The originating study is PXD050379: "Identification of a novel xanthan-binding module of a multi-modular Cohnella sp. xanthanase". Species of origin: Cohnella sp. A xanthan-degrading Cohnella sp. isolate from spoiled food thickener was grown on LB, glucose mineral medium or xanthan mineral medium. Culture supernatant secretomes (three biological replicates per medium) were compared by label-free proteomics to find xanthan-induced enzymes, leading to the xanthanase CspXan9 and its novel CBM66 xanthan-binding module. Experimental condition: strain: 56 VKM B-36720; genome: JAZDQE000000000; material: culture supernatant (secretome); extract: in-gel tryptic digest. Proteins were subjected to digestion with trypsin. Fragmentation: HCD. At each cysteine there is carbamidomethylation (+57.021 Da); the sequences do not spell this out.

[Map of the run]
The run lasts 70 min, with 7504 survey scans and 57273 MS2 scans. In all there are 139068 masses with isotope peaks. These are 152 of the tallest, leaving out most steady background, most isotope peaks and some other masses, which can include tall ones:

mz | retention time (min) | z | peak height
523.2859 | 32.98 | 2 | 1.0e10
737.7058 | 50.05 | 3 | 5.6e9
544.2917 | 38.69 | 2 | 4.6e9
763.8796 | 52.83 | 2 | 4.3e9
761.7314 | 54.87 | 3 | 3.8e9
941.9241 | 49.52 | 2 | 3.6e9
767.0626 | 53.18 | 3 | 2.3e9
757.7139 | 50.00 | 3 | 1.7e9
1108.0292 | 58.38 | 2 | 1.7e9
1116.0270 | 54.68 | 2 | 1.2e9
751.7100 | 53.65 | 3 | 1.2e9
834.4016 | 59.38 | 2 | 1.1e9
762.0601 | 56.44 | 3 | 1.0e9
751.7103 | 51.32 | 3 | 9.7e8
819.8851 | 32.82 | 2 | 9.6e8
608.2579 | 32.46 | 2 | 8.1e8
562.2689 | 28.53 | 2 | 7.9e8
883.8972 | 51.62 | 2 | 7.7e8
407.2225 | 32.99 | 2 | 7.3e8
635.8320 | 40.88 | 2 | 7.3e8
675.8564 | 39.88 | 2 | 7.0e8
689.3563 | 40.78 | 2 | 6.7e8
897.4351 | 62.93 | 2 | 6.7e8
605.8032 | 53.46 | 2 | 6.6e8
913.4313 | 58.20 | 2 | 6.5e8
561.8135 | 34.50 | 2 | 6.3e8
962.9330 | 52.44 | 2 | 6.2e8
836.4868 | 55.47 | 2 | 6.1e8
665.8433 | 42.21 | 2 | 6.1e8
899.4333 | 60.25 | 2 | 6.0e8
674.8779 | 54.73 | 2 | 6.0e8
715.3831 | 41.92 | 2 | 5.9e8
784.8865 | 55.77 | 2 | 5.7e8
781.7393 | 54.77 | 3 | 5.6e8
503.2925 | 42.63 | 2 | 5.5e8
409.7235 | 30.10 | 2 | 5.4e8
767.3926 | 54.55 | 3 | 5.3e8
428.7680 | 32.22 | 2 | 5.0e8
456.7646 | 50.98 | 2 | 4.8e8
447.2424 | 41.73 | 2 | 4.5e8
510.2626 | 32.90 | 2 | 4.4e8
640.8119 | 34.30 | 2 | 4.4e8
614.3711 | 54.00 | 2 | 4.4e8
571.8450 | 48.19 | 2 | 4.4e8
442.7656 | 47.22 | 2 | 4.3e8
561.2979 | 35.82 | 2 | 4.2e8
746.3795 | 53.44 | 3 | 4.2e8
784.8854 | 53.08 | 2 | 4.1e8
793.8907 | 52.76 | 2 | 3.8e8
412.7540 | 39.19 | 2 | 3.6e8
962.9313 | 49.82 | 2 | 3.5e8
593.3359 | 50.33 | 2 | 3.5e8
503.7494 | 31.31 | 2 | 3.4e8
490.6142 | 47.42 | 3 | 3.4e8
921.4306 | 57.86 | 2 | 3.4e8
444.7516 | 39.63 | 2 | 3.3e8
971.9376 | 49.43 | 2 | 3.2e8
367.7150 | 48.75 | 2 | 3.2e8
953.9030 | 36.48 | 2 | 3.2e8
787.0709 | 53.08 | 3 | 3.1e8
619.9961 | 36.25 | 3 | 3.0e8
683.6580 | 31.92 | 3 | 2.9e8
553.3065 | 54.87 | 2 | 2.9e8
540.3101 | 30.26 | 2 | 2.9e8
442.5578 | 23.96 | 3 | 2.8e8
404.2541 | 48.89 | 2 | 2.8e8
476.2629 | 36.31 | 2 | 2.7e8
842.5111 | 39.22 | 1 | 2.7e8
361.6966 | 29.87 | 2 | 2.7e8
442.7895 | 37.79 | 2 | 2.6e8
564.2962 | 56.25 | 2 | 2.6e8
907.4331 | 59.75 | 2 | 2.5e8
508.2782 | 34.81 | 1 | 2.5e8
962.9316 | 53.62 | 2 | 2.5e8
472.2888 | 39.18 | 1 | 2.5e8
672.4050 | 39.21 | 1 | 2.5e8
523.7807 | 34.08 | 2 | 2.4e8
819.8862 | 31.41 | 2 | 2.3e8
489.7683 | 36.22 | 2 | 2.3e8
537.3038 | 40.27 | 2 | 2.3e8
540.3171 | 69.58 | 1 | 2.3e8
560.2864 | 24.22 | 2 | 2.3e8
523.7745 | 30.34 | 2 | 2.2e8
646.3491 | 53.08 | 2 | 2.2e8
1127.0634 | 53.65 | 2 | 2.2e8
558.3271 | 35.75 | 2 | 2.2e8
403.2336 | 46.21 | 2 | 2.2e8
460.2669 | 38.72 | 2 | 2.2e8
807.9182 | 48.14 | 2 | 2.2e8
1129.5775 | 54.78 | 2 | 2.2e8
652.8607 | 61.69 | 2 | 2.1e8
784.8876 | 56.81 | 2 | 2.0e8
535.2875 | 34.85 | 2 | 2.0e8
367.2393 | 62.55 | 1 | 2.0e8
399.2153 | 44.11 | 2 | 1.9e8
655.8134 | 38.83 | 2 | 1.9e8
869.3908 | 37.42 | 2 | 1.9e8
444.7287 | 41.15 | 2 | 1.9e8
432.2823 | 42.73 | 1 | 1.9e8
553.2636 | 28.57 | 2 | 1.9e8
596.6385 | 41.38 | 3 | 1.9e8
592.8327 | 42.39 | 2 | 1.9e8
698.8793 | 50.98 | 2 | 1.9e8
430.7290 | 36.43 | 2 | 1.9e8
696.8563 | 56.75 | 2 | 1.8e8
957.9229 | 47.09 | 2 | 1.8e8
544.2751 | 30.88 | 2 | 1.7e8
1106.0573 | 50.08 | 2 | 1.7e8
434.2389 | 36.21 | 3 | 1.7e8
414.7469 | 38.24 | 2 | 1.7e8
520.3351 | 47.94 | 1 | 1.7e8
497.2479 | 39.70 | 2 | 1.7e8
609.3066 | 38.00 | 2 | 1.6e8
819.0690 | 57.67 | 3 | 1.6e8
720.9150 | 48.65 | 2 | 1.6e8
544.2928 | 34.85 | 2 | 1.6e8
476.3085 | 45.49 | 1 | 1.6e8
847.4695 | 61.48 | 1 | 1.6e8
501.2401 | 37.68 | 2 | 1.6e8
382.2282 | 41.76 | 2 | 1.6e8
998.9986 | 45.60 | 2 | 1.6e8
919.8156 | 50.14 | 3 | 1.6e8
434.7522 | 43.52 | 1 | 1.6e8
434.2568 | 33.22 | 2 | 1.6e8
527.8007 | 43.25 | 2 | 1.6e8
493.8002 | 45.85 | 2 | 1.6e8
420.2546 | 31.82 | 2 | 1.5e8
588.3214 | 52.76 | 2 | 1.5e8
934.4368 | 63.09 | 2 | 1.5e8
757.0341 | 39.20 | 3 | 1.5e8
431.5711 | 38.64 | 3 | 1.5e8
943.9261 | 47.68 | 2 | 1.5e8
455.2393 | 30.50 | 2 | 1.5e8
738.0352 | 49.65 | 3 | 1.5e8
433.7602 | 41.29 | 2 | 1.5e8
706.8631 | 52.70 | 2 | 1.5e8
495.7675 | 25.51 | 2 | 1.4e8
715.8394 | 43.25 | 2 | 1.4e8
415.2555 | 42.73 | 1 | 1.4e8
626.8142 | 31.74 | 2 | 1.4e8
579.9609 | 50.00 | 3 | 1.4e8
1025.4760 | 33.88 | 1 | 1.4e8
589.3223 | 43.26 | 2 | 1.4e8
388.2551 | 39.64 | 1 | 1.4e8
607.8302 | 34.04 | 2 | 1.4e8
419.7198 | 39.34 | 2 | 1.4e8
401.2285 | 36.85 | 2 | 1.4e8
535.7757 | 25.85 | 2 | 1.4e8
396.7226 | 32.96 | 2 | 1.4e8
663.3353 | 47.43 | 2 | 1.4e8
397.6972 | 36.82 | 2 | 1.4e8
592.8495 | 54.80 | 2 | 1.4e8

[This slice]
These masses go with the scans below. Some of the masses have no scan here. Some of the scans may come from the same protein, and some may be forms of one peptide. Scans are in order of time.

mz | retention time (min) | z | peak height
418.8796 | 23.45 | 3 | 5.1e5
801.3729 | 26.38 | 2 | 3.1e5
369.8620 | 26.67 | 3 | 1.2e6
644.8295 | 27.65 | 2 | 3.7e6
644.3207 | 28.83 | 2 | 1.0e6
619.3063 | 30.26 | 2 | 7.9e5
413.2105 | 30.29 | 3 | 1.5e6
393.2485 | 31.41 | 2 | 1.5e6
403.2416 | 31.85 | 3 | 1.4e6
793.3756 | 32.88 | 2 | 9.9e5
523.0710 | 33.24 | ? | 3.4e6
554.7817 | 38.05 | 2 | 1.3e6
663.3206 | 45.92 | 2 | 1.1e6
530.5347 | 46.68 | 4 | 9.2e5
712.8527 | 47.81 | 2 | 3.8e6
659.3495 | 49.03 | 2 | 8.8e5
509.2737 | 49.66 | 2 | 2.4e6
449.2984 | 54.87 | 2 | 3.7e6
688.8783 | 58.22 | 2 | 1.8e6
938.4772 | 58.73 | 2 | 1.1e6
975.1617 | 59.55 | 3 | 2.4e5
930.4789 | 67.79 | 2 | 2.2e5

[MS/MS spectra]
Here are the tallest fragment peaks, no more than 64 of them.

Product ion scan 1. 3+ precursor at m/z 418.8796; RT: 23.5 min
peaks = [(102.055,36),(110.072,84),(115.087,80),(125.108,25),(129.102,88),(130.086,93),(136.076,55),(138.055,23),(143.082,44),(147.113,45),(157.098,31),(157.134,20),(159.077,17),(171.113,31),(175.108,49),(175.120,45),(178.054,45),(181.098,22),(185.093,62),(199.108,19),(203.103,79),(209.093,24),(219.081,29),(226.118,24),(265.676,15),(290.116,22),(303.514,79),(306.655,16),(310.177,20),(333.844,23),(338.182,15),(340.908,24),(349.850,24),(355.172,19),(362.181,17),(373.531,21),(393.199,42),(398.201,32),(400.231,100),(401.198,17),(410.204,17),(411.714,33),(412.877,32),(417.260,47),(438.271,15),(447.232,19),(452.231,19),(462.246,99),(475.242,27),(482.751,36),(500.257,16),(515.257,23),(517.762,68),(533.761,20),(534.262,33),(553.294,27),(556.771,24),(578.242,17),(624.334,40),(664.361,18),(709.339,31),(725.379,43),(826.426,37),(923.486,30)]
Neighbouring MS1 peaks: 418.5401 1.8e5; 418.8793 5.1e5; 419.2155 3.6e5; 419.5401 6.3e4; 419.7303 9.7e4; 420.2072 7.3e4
Fragment matches: y1 +R = 175.120, y3 +PQ = 400.231, y4 +D = 515.257, y6 +GH = 709.339, y6++ = 355.172, y7++ +L = 411.714, y8++ +A = 447.232, y9++ +A = 482.751, b2 +AA = 143.082, b3 +M[+15.9949] = 290.116, b3-CH4SO = 226.118, a2 = 115.087, immonium H = 110.072
Potential peptides:
* AAM[+15.9949]AALGHDPQR with an M+1 precursor - strong, 90%
Protein: Arginine--tRNA ligase (argS, A0ABT6TPU2, Cohnella hashimotonis)

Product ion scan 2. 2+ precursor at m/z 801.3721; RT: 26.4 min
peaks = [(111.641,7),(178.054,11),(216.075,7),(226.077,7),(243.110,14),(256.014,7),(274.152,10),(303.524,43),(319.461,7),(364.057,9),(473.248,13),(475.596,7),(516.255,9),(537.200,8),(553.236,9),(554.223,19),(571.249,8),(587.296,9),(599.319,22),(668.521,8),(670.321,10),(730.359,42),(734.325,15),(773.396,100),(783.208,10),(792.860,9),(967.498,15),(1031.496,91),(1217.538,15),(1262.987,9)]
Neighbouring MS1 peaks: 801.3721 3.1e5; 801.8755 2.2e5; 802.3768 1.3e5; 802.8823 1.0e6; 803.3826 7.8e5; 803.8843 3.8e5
Fragment matches: y4 = 473.248, y5 +N = 587.296, y6 +M[+15.9949] = 734.325, y9 +PTV = 1031.496, y9++ = 516.255, y11 +GE = 1217.538, b6 = 571.249, y9-CH4SO = 967.498, b6-H2O = 553.236, b6-NH3 = 554.223, precursor-NH3++ = 792.860
Potential peptides:
* AANQGEPTVM[+15.9949]NPNSR - strong, 90%
Protein: Septum site-determining protein MinD (minD, A0ABT6TFX7, Cohnella hashimotonis)

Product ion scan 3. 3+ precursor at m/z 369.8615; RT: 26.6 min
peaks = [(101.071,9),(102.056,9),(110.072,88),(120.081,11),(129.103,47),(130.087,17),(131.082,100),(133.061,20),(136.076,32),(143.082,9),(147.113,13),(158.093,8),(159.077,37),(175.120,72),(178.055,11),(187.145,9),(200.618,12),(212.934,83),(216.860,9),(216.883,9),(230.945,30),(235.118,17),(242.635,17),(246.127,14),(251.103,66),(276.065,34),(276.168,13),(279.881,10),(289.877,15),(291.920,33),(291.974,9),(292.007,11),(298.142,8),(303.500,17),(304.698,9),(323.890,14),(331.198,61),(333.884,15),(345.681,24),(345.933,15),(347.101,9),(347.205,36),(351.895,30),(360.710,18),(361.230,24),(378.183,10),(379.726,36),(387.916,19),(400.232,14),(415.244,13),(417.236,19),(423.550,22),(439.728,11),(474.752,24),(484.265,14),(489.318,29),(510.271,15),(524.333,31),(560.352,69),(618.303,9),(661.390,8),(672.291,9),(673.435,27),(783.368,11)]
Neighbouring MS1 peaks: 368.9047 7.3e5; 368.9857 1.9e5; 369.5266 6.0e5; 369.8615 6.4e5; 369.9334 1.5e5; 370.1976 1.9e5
Fragment matches: y1 +R = 175.120, y4 +HIV = 524.333, y5 +H = 661.390, y5++ = 331.198, y6++ +P = 379.726, y7++ +A = 415.244, y1-NH3 = 158.093, a2 = 251.103, immonium H = 110.072, immonium Y = 136.076
Potential peptides:
* DYAPHHIVR - very strong, 99%
Protein: Arginine--tRNA ligase (argS, A0ABT6TPU2, Cohnella hashimotonis)

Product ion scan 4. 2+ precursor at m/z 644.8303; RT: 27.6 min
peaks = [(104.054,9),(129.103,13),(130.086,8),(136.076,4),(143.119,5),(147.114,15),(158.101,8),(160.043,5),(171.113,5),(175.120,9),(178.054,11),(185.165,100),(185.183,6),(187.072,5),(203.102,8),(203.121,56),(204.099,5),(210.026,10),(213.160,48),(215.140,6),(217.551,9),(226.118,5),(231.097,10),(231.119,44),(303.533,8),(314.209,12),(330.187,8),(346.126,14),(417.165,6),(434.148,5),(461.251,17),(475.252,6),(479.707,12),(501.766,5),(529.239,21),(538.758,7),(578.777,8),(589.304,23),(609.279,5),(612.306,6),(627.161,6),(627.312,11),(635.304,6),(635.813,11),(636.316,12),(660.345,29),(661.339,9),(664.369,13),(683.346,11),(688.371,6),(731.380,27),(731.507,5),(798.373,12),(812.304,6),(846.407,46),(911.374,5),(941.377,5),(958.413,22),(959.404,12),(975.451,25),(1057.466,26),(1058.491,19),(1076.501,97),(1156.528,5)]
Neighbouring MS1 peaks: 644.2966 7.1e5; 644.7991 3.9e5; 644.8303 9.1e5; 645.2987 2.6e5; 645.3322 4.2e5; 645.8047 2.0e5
Fragment matches: y1 +R = 175.120, y4 +SQA = 461.251, y5 +Q = 589.304, y6 +A = 660.345, y7 +A = 731.380, y8 +D = 846.407, y9 +E = 975.451, y10 +T = 1076.501, y10++ = 538.758, b2 +VI = 213.160, b3 +T = 314.209, y10-H2O = 1058.491, a2 = 185.165, precursor-NH3++ = 636.316, internal-DA = 187.072, internal-TE-CO = 203.102, internal-IT = 215.140, internal-TE = 231.097, internal-TED = 346.126, internal-TEDA = 417.165
Potential peptides:
* VITEDAAQSQAR - very strong, 99%
Protein: Arginine--tRNA ligase (argS, A0ABT6TPU2, Cohnella hashimotonis)

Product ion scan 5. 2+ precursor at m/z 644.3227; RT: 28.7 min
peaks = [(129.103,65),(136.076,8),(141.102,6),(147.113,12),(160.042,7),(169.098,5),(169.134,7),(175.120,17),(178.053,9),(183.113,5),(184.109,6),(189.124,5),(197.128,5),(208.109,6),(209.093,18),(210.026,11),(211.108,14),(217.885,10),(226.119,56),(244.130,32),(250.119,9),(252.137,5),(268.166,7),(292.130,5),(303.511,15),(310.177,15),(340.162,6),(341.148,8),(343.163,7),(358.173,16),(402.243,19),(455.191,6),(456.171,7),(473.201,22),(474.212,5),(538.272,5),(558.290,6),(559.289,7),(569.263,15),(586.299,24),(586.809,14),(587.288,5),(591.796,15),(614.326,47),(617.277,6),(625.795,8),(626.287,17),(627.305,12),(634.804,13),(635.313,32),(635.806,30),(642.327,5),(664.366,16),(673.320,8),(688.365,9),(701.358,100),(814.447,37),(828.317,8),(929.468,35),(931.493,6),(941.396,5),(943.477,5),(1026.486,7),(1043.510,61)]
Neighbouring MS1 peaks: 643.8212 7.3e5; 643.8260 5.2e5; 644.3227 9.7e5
Fragment matches: y1 +R = 175.120, y3 +QV = 402.243, y5 +PD = 614.326, y6 +S = 701.358, y7 +I = 814.447, y8 +D = 929.468, y9 +N = 1043.510, y10++ +K = 586.299, b2 +DK = 244.130, b3 +N = 358.173, b4 +D = 473.201, b6 +IS = 673.320, y9-NH3 = 1026.486, b2-H2O = 226.119, b3-H2O = 340.162, b3-NH3 = 341.148, b4-H2O = 455.191, b4-NH3 = 456.171, b5-NH3 = 569.263, precursor-NH3++ = 635.313, internal-NDI = 343.163
Potential peptides:
* DKNDISPDQVR with an M+1 precursor - very strong, 99%
Protein: Septum site-determining protein MinD (minD, A0ABT6TFX7, Cohnella hashimotonis)

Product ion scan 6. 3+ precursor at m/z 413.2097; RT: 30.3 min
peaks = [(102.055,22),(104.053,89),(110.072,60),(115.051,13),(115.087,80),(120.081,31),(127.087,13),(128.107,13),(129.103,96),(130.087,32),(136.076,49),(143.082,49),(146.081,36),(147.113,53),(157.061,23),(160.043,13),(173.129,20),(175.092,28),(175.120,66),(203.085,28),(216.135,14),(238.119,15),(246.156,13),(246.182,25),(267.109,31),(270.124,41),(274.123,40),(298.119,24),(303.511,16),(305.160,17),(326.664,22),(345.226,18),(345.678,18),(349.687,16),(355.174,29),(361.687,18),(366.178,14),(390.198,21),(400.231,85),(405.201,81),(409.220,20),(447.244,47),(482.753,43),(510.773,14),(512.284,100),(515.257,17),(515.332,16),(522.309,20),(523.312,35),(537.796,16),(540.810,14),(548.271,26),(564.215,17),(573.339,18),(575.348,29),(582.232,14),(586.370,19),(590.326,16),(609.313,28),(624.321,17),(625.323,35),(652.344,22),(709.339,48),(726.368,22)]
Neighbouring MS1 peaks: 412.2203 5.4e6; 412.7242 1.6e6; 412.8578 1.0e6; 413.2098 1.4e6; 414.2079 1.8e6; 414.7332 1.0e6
Fragment matches: y1 +R = 175.120, y3 +PQ = 400.231, y4 +D = 515.257, y5++ +H = 326.664, y6 +G = 709.339, y6++ = 355.174, y9++ +AAL = 482.753, y10++ +M = 548.271, b2 +AA = 143.082, b3 +M = 274.123, a2 = 115.087, immonium M = 104.053, immonium H = 110.072
Potential peptides:
* AAMAALGHDPQR - very strong, 99%
Protein: Arginine--tRNA ligase (argS, A0ABT6TPU2, Cohnella hashimotonis)

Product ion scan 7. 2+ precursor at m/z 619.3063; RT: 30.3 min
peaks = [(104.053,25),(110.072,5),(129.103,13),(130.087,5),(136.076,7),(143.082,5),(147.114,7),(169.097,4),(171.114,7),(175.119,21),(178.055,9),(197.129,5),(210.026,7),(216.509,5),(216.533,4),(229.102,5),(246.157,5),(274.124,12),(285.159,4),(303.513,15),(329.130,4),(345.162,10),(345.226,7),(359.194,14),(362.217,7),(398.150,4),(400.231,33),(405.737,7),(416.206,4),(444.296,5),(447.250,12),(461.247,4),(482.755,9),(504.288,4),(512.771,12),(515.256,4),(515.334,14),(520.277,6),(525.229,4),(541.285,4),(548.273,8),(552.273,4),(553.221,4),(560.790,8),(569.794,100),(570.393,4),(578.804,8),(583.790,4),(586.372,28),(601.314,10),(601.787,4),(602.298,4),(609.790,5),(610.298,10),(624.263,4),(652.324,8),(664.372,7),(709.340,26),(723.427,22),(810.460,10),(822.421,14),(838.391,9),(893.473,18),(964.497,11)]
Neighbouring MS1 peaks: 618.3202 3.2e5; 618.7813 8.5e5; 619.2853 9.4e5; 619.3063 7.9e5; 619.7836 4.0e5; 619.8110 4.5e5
Same neutral mass as scan 6, in a different charge state and at about the same time. Shared peaks include scan 6's b2, b3, y1, y3, y4, y6, y9++ and y10++.
Fragment matches: y1 +R = 175.119, y3 +PQ = 400.231, y4 +D = 515.256, y5 +H = 652.324, y6 +G = 709.340, y7 +L = 822.421, y8 +A = 893.473, y9 +A = 964.497, y9++ = 482.755, y10++ +M = 548.273, y11++ +A = 583.790, b2 +AA = 143.082, b3 +M = 274.124, b4 +A = 345.162, b9 = 838.391, precursor-H2O++ = 610.298, immonium M = 104.053, immonium H = 110.072
Potential peptides:
* AAMAALGHDPQR - strong, 90%
Protein: Arginine--tRNA ligase (argS, A0ABT6TPU2, Cohnella hashimotonis)

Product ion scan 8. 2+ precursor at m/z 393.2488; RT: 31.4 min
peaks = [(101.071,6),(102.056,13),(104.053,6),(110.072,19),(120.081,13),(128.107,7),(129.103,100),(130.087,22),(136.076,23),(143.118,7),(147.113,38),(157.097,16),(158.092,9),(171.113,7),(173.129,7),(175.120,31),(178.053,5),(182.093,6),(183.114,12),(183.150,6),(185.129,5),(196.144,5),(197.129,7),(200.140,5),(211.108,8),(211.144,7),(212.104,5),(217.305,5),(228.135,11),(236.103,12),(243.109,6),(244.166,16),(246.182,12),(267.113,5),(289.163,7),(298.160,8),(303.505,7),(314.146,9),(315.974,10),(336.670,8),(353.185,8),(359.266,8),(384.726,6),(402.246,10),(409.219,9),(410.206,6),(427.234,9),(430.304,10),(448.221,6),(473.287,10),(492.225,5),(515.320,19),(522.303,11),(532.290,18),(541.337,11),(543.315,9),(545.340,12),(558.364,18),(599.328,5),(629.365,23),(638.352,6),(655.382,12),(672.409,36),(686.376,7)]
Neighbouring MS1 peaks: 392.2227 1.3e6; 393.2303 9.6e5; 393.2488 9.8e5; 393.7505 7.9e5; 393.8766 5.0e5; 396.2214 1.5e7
Fragment matches: y1 +K = 147.113, y2 +V = 246.182, y3 +L = 359.266, y4 +A = 430.304, y5 +Q = 558.364, y6 +N = 672.409, b2 +LN = 228.135, b4 +QA = 427.234, y1-H2O = 129.103, y1-NH3 = 130.087, y5-NH3 = 541.337, y6-NH3 = 655.382, b2-NH3 = 211.108, b4-H2O = 409.219, b4-NH3 = 410.206, b5-H2O = 522.303, a2 = 200.140, internal-NQA = 314.146, immonium Q = 101.071
Potential peptides:
* LNQALVK - very strong, 99%
Protein: Septum site-determining protein MinD (minD, A0ABT6TFX7, Cohnella hashimotonis)

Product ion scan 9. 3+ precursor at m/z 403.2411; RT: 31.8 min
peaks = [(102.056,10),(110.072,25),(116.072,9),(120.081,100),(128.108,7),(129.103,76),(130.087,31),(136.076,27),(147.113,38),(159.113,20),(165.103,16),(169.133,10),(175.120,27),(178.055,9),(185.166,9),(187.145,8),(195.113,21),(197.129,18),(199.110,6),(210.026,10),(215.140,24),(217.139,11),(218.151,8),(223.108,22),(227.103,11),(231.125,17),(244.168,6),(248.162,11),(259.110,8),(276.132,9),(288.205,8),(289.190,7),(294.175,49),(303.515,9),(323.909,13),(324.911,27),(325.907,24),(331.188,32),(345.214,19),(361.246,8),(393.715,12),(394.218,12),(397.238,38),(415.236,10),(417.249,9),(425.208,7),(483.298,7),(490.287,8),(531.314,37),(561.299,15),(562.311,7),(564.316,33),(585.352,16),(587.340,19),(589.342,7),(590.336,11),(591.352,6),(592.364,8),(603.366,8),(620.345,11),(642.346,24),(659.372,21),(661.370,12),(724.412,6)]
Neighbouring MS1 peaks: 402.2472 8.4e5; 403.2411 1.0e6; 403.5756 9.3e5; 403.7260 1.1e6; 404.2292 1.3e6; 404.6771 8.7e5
Fragment matches: y1 +K = 147.113, y2 +T = 248.162, y3 +I = 361.246, y4 +E = 490.287, y5 +P = 587.340, y5++ = 294.175, y6 +H = 724.412, y8++ +LK = 483.298, y1-H2O = 129.103, y1-NH3 = 130.087, y2-NH3++ = 116.072, y9-NH3++ = 531.314, b5-H2O = 603.366, b7-H2O++ = 415.236, a1 = 102.056, a2 = 215.140, precursor-H2O+++ = 397.238, immonium H = 110.072
Potential peptides:
* ELLKHPEITK - very strong, 99%
Protein: serine-type D-Ala-D-Ala carboxypeptidase (KB449_10620, A0ABT6TF94, Cohnella hashimotonis)

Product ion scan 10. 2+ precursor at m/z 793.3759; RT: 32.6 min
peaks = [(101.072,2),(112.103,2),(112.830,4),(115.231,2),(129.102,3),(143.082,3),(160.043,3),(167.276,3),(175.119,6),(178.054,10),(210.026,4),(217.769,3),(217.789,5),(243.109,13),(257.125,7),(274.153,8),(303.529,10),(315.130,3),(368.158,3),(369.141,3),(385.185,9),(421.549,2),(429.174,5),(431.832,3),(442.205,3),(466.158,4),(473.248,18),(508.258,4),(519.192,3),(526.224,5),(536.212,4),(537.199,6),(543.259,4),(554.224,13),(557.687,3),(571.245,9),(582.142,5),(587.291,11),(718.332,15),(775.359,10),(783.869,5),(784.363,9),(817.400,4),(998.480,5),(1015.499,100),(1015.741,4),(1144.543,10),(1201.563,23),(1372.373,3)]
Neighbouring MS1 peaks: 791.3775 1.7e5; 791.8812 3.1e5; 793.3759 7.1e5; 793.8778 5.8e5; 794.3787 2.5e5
Against scan 2, the neutral mass is about 15.99 Da lighter. Recurring here: that scan's b6, y4 and y5. Shifted by that mass, divided by the ion's charge: scan 2's y6 to 718.332, y9 to 1015.499, y9++ to 508.258, y11 to 1201.563.
Fragment matches: y1 +R = 175.119, y4 +PNS = 473.248, y5 +N = 587.291, y6 +M = 718.332, y7 +V = 817.400, y9 +PT = 1015.499, y9++ = 508.258, y10 +E = 1144.543, y11 +G = 1201.563, b2 +AA = 143.082, b3 +N = 257.125, b4 +Q = 385.185, b5 +G = 442.205, b6 +E = 571.245, y9-NH3 = 998.480, b4-NH3 = 368.158, b6-NH3 = 554.224, precursor-H2O++ = 784.363, internal-NQ = 243.109, internal-QGE = 315.130, internal-NQGE = 429.174, internal-PTVMN = 543.259, immonium Q = 101.072
Potential peptides:
* AANQGEPTVMNPNSR - very strong, 99%
Protein: Septum site-determining protein MinD (minD, A0ABT6TFX7, Cohnella hashimotonis)

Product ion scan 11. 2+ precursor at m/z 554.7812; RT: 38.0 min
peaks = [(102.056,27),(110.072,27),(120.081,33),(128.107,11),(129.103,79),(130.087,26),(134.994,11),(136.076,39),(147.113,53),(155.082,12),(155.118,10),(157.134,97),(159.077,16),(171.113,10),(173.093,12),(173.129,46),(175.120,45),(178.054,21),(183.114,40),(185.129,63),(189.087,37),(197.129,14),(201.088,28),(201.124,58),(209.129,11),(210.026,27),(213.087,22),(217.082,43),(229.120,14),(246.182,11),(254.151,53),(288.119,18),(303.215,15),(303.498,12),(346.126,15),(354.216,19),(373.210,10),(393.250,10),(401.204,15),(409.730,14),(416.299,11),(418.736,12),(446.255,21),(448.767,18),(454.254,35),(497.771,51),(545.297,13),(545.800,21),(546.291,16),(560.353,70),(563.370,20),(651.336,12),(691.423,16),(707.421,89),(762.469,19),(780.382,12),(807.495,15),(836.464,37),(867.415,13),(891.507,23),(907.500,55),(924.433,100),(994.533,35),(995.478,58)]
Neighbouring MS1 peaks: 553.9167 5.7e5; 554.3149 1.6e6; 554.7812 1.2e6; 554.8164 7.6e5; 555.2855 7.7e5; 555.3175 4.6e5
Fragment matches: y1 +K = 147.113, y2 +V = 246.182, y3 +F = 393.250, y5 +EE = 651.336, y6 +E = 780.382, y7 +S = 867.415, y8 +G = 924.433, y9 +A = 995.478, b2 +LA = 185.129, y1-H2O = 129.103, y1-NH3 = 130.087, a2 = 157.134, internal-SEE = 346.126, immonium E = 102.056, immonium F = 120.081
Potential peptides:
* LAGSEEEFVK - very strong, 99%
Protein: serine-type D-Ala-D-Ala carboxypeptidase (KB449_10620, A0ABT6TF94, Cohnella hashimotonis)

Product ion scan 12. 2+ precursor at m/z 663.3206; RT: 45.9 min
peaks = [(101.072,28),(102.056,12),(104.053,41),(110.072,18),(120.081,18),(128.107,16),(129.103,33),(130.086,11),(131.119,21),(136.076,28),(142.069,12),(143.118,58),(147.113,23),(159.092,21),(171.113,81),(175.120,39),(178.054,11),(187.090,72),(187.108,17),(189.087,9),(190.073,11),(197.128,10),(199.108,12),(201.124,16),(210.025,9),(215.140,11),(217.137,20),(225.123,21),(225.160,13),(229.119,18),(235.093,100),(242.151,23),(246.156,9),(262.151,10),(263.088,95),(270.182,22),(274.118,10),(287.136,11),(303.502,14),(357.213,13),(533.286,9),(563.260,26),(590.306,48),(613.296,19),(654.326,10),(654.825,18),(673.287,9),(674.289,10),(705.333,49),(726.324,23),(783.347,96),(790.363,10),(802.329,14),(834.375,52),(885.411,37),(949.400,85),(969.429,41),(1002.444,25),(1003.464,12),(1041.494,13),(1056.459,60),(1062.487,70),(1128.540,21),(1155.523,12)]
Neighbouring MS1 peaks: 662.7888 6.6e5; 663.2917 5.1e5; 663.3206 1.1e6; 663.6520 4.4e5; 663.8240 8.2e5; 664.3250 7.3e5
Fragment matches: nothing assigned
Potential peptides: not identified

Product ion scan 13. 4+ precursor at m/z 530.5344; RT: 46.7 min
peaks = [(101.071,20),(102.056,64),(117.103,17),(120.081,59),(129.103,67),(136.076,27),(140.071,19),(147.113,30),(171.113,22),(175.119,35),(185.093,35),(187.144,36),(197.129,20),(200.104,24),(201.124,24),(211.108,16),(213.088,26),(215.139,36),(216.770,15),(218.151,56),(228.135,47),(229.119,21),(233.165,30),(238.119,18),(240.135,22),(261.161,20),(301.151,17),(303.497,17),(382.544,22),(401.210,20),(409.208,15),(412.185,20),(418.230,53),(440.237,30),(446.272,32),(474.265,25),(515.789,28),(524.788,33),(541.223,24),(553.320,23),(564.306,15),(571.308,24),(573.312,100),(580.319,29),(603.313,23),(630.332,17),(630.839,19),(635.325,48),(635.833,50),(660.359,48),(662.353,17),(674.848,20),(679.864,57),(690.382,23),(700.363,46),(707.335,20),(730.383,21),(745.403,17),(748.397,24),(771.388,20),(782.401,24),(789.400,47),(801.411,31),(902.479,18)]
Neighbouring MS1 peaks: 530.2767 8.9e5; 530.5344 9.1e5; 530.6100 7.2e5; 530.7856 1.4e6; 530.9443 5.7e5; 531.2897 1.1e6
Fragment matches: y1 +R = 175.119, y4 +GHA = 440.237, y5 +L = 553.320, y6 +H = 690.382, y9++ +GSL = 474.265, y10++ +T = 524.788, y11++ +P = 573.312, y11+++ = 382.544, y12++ +N = 630.332, b2 +VQ = 228.135, b5 +VEF = 603.313, y11-H2O++ = 564.306, y14-H2O++ = 700.363, b2-NH3 = 211.108, immonium Q = 101.071, immonium E = 102.056, immonium F = 120.081, y12++ 13C = 630.839
Potential peptides:
* VQVEFVSANPTGSLHLGHAR - very strong, 99%
Protein: Arginine--tRNA ligase (argS, A0ABT6TPU2, Cohnella hashimotonis)

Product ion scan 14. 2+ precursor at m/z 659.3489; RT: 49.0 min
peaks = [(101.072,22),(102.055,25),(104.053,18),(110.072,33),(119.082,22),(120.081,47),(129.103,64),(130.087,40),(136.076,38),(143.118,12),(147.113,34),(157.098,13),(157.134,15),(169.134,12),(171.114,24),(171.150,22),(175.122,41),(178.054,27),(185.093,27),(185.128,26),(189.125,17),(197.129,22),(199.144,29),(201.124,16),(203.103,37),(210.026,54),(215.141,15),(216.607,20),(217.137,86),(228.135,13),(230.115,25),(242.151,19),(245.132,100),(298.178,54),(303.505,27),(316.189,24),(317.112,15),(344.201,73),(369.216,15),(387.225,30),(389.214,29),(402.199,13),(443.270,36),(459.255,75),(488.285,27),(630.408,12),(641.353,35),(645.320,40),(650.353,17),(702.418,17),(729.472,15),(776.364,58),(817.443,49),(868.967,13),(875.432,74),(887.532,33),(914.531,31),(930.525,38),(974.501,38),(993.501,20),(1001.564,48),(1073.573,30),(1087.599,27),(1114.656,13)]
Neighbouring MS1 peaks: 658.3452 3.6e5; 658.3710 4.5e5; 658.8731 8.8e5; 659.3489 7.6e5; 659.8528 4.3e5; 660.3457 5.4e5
Fragment matches: y1 +K = 147.113, y4 +PNT = 459.255, y6 +GE = 645.320, y7 +M = 776.364, y8 +V = 875.432, y9 +V = 974.501, y10 +V = 1073.573, b2 +MI = 245.132, b3 +V = 344.201, b4 +V = 443.270, y1-H2O = 129.103, y1-NH3 = 130.087, a2 = 217.137, precursor-H2O++ = 650.353, immonium E = 102.055, immonium M = 104.053
Potential peptides:
* MIVVVMGEPNTK - very strong, 99%
Protein: serine-type D-Ala-D-Ala carboxypeptidase (KB449_10620, A0ABT6TF94, Cohnella hashimotonis)
Likely interfering peptide: TTIAIDTIVNQK (2+, m/z 658.88): b2 = 203.103, b3 = 316.189, b4 = 387.225, y3 = 389.214, y4 = 488.285, y6 = 702.418, y7 = 817.443, y8 = 930.525, y9 = 1001.564, y10 = 1114.656

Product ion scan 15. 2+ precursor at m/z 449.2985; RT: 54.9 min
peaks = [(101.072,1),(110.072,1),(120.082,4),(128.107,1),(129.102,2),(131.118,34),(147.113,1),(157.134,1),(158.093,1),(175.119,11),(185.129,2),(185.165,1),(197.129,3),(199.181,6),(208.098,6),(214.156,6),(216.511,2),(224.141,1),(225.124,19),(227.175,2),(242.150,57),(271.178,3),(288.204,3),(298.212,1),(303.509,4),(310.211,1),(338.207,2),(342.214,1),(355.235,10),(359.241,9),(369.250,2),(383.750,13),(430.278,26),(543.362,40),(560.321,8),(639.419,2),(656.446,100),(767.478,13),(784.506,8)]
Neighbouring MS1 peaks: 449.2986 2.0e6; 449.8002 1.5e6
Fragment matches: y1 +R = 175.119, y2 +L = 288.204, y3 +A = 359.241, y4 +A = 430.278, y5 +L = 543.362, y6 +L = 656.446, y7 +Q = 784.506, b2 +LQ = 242.150, b3 +L = 355.235, y1-NH3 = 158.093, y2-NH3 = 271.178, y3-NH3 = 342.214, y6-NH3 = 639.419, y7-NH3 = 767.478, b2-H2O = 224.141, b2-NH3 = 225.124, b3-NH3 = 338.207, a2 = 214.156, internal-LA-CO = 157.134, internal-LA = 185.129, internal-LL-CO = 199.181, internal-LL = 227.175, internal-LLA = 298.212, internal-LLAA = 369.250, immonium Q = 101.072
Potential peptides:
* LQLLAALR - very strong, 98%
Protein: Arginine--tRNA ligase (argS, A0ABT6TPU2, Cohnella hashimotonis)

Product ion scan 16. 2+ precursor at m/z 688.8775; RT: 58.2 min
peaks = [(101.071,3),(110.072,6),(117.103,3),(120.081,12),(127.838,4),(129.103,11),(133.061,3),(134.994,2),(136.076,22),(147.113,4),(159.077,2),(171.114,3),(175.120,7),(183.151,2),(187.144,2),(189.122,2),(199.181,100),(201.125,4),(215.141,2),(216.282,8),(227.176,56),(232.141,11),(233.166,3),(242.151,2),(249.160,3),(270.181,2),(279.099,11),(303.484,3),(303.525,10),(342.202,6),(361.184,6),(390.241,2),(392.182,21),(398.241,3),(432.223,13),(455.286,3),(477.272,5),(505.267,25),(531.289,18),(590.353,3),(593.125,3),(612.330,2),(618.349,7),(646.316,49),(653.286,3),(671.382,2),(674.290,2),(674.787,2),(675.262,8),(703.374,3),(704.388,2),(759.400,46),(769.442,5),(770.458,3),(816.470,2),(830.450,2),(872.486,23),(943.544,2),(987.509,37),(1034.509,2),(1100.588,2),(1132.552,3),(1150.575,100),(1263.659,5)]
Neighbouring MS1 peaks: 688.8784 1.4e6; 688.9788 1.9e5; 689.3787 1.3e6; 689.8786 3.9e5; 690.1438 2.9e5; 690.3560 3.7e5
Fragment matches: y1 +R = 175.120, y2 +G = 232.141, y3 +E = 361.184, y4 +A = 432.223, y5 +V = 531.289, y6 +D = 646.316, y7 +I = 759.400, y8 +L = 872.486, y9 +D = 987.509, y10 +Y = 1150.575, y11 +I = 1263.659, b2 +II = 227.176, b3 +Y = 390.241, b4 +D = 505.267, b5 +L = 618.349, a2 = 199.181, a4 = 477.272, a5 = 590.353, internal-VA = 171.114, internal-YD = 279.099, internal-DLI = 342.202, internal-IYD = 392.182, immonium Y = 136.076
Potential peptides:
* IIYDLIDVAEGR - very strong, 99%
Protein: Septum site-determining protein MinD (minD, A0ABT6TFX7, Cohnella hashimotonis)

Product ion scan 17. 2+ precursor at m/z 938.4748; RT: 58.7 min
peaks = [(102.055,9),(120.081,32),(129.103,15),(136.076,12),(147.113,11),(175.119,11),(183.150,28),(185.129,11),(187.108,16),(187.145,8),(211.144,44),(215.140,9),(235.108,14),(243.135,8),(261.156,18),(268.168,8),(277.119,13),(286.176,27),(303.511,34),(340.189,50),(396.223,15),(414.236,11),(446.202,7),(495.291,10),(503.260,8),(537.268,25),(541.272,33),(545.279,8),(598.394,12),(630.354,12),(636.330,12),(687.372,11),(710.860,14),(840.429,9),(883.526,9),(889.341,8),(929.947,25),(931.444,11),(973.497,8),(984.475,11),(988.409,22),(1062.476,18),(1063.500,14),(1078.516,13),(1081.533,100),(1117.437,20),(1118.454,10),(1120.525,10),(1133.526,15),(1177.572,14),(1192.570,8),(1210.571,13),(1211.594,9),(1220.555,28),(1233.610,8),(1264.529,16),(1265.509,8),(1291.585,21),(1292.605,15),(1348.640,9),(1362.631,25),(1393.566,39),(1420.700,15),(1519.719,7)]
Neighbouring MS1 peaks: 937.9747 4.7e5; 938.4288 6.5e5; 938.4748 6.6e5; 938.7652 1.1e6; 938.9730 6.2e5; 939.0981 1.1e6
Fragment matches: y1 +R = 175.119, y6 = 630.354, y9 +DEV = 973.497, y10 +M[+15.9949] = 1120.525, y11 +L = 1233.610, y12 +D = 1348.640, b2 +AI = 185.129, b3 +T = 286.176, b3-H2O = 268.168, precursor-NH3++ = 929.947, immonium E = 102.055
Potential peptides:
* AITIEDLM[+15.9949]DEVGVDAIR - strong, 90%
Protein: Arginine--tRNA ligase (argS, A0ABT6TPU2, Cohnella hashimotonis)

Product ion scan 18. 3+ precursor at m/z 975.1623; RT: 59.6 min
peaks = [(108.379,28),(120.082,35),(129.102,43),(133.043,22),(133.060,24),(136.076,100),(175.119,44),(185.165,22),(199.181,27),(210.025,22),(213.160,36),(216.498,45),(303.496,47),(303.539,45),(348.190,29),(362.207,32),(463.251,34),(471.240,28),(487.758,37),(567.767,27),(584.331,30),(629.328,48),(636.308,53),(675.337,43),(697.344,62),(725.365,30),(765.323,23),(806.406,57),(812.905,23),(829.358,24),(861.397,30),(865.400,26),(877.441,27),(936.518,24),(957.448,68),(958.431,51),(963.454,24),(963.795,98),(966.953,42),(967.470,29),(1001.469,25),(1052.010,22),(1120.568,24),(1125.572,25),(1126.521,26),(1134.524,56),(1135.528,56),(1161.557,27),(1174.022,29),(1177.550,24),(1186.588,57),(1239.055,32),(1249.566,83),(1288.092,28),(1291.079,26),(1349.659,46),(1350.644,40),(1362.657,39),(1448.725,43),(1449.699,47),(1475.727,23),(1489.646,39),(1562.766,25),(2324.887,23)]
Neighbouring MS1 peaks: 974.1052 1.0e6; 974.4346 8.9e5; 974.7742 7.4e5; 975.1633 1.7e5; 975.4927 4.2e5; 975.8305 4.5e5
Fragment matches: y1 +R = 175.119, y5 = 636.308, y7 +GI = 806.406, y8 +A = 877.441, y9++ +P = 487.758, y10 +C = 1134.524, y10++ = 567.767, y11 +D = 1249.566, y12 +I = 1362.657, y13 +I = 1475.727, b2 +IV = 213.160, b4 +EE = 471.240, b5 +L = 584.331, b10 = 1186.588, b11 +Y = 1349.659, b11++ = 675.337, b12 +V = 1448.725, y20-H2O++ = 1161.557, b16-NH3++ = 966.953, a2 = 185.165, immonium F = 120.082, immonium C(cam) = 133.043, immonium Y = 136.076, y10 13C = 1135.528
Potential peptides:
* IVEELKPDFDYVIIDCPAGIEQGFR - very strong, 99%
Protein: Septum site-determining protein MinD (minD, A0ABT6TFX7, Cohnella hashimotonis)

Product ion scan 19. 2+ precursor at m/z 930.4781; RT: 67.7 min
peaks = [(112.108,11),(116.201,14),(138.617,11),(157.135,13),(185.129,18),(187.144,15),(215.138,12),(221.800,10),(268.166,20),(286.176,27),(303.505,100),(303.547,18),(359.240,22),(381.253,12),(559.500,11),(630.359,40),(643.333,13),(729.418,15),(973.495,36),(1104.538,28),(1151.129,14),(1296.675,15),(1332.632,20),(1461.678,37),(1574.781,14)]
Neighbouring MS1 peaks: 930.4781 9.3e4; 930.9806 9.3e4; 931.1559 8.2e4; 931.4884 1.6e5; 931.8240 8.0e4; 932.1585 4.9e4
Against scan 17, this peptide measures about 15.99 Da lighter. Shared peaks include scan 17's b2, b3, y6 and y9. Shifted by that mass: scan 17's y10 to 1104.538, y12 to 1332.632.
Fragment matches: y3 +AIR = 359.240, y6 +GVD = 630.359, y7 +V = 729.418, y9 +DE = 973.495, y10 +M = 1104.538, y12 +DL = 1332.632, y13 +E = 1461.678, y14 +I = 1574.781, b2 +AI = 185.129, b3 +T = 286.176, b6 +IED = 643.333, b3-H2O = 268.166, b4-H2O = 381.253, a2 = 157.135, internal-IT-CO = 187.144, internal-IT = 215.138
Potential peptides:
* AITIEDLMDEVGVDAIR - very strong, 99%
Protein: Arginine--tRNA ligase (argS, A0ABT6TPU2, Cohnella hashimotonis)

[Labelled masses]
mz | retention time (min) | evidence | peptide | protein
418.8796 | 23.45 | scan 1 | AAM[+15.9949]AALGHDPQR with an M+1 precursor | argS
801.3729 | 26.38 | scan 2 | AANQGEPTVM[+15.9949]NPNSR | minD
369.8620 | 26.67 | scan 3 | DYAPHHIVR | argS
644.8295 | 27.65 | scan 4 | VITEDAAQSQAR | argS
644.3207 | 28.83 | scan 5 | DKNDISPDQVR with an M+1 precursor | minD
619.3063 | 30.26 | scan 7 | AAMAALGHDPQR | argS
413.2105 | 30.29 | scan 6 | AAMAALGHDPQR | argS
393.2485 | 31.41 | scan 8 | LNQALVK | minD
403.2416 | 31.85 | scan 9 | ELLKHPEITK | serine-type D-Ala-D-Ala carboxypeptidase (A0ABT6TF94)
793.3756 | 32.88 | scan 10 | AANQGEPTVMNPNSR | minD
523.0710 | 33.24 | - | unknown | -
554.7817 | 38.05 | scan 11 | LAGSEEEFVK | serine-type D-Ala-D-Ala carboxypeptidase (A0ABT6TF94)
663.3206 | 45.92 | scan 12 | unknown | -
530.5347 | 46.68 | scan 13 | VQVEFVSANPTGSLHLGHAR | argS
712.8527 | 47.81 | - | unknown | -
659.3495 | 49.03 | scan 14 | MIVVVMGEPNTK | serine-type D-Ala-D-Ala carboxypeptidase (A0ABT6TF94)
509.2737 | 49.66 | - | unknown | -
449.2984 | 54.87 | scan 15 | LQLLAALR | argS
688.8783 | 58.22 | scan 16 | IIYDLIDVAEGR | minD
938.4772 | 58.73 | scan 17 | AITIEDLM[+15.9949]DEVGVDAIR | argS
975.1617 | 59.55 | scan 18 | IVEELKPDFDYVIIDCPAGIEQGFR | minD
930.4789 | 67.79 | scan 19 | AITIEDLMDEVGVDAIR | argS

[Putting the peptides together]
- Scans 1, 3, 4, 6, 7, 13, 15, 17 and 19: 6 peptides of Arginine--tRNA ligase (argS, A0ABT6TPU2, Cohnella hashimotonis). These scans cover residues 125-144, 352-363, 390-406, 494-502 and 520-539 of its 557 residues.
- Scans 2, 5, 8, 10, 16 and 18: 5 peptides of Septum site-determining protein MinD (minD, A0ABT6TFX7, Cohnella hashimotonis). These scans cover residues 56-67, 70-76, 93-103, 105-129 and 211-225 of its 264 residues.
- Scans 9, 11 and 14: 3 peptides of serine-type D-Ala-D-Ala carboxypeptidase (KB449_10620, A0ABT6TF94, Cohnella hashimotonis). These scans cover residues 127-136, 176-185 and 243-254 of its 381 residues.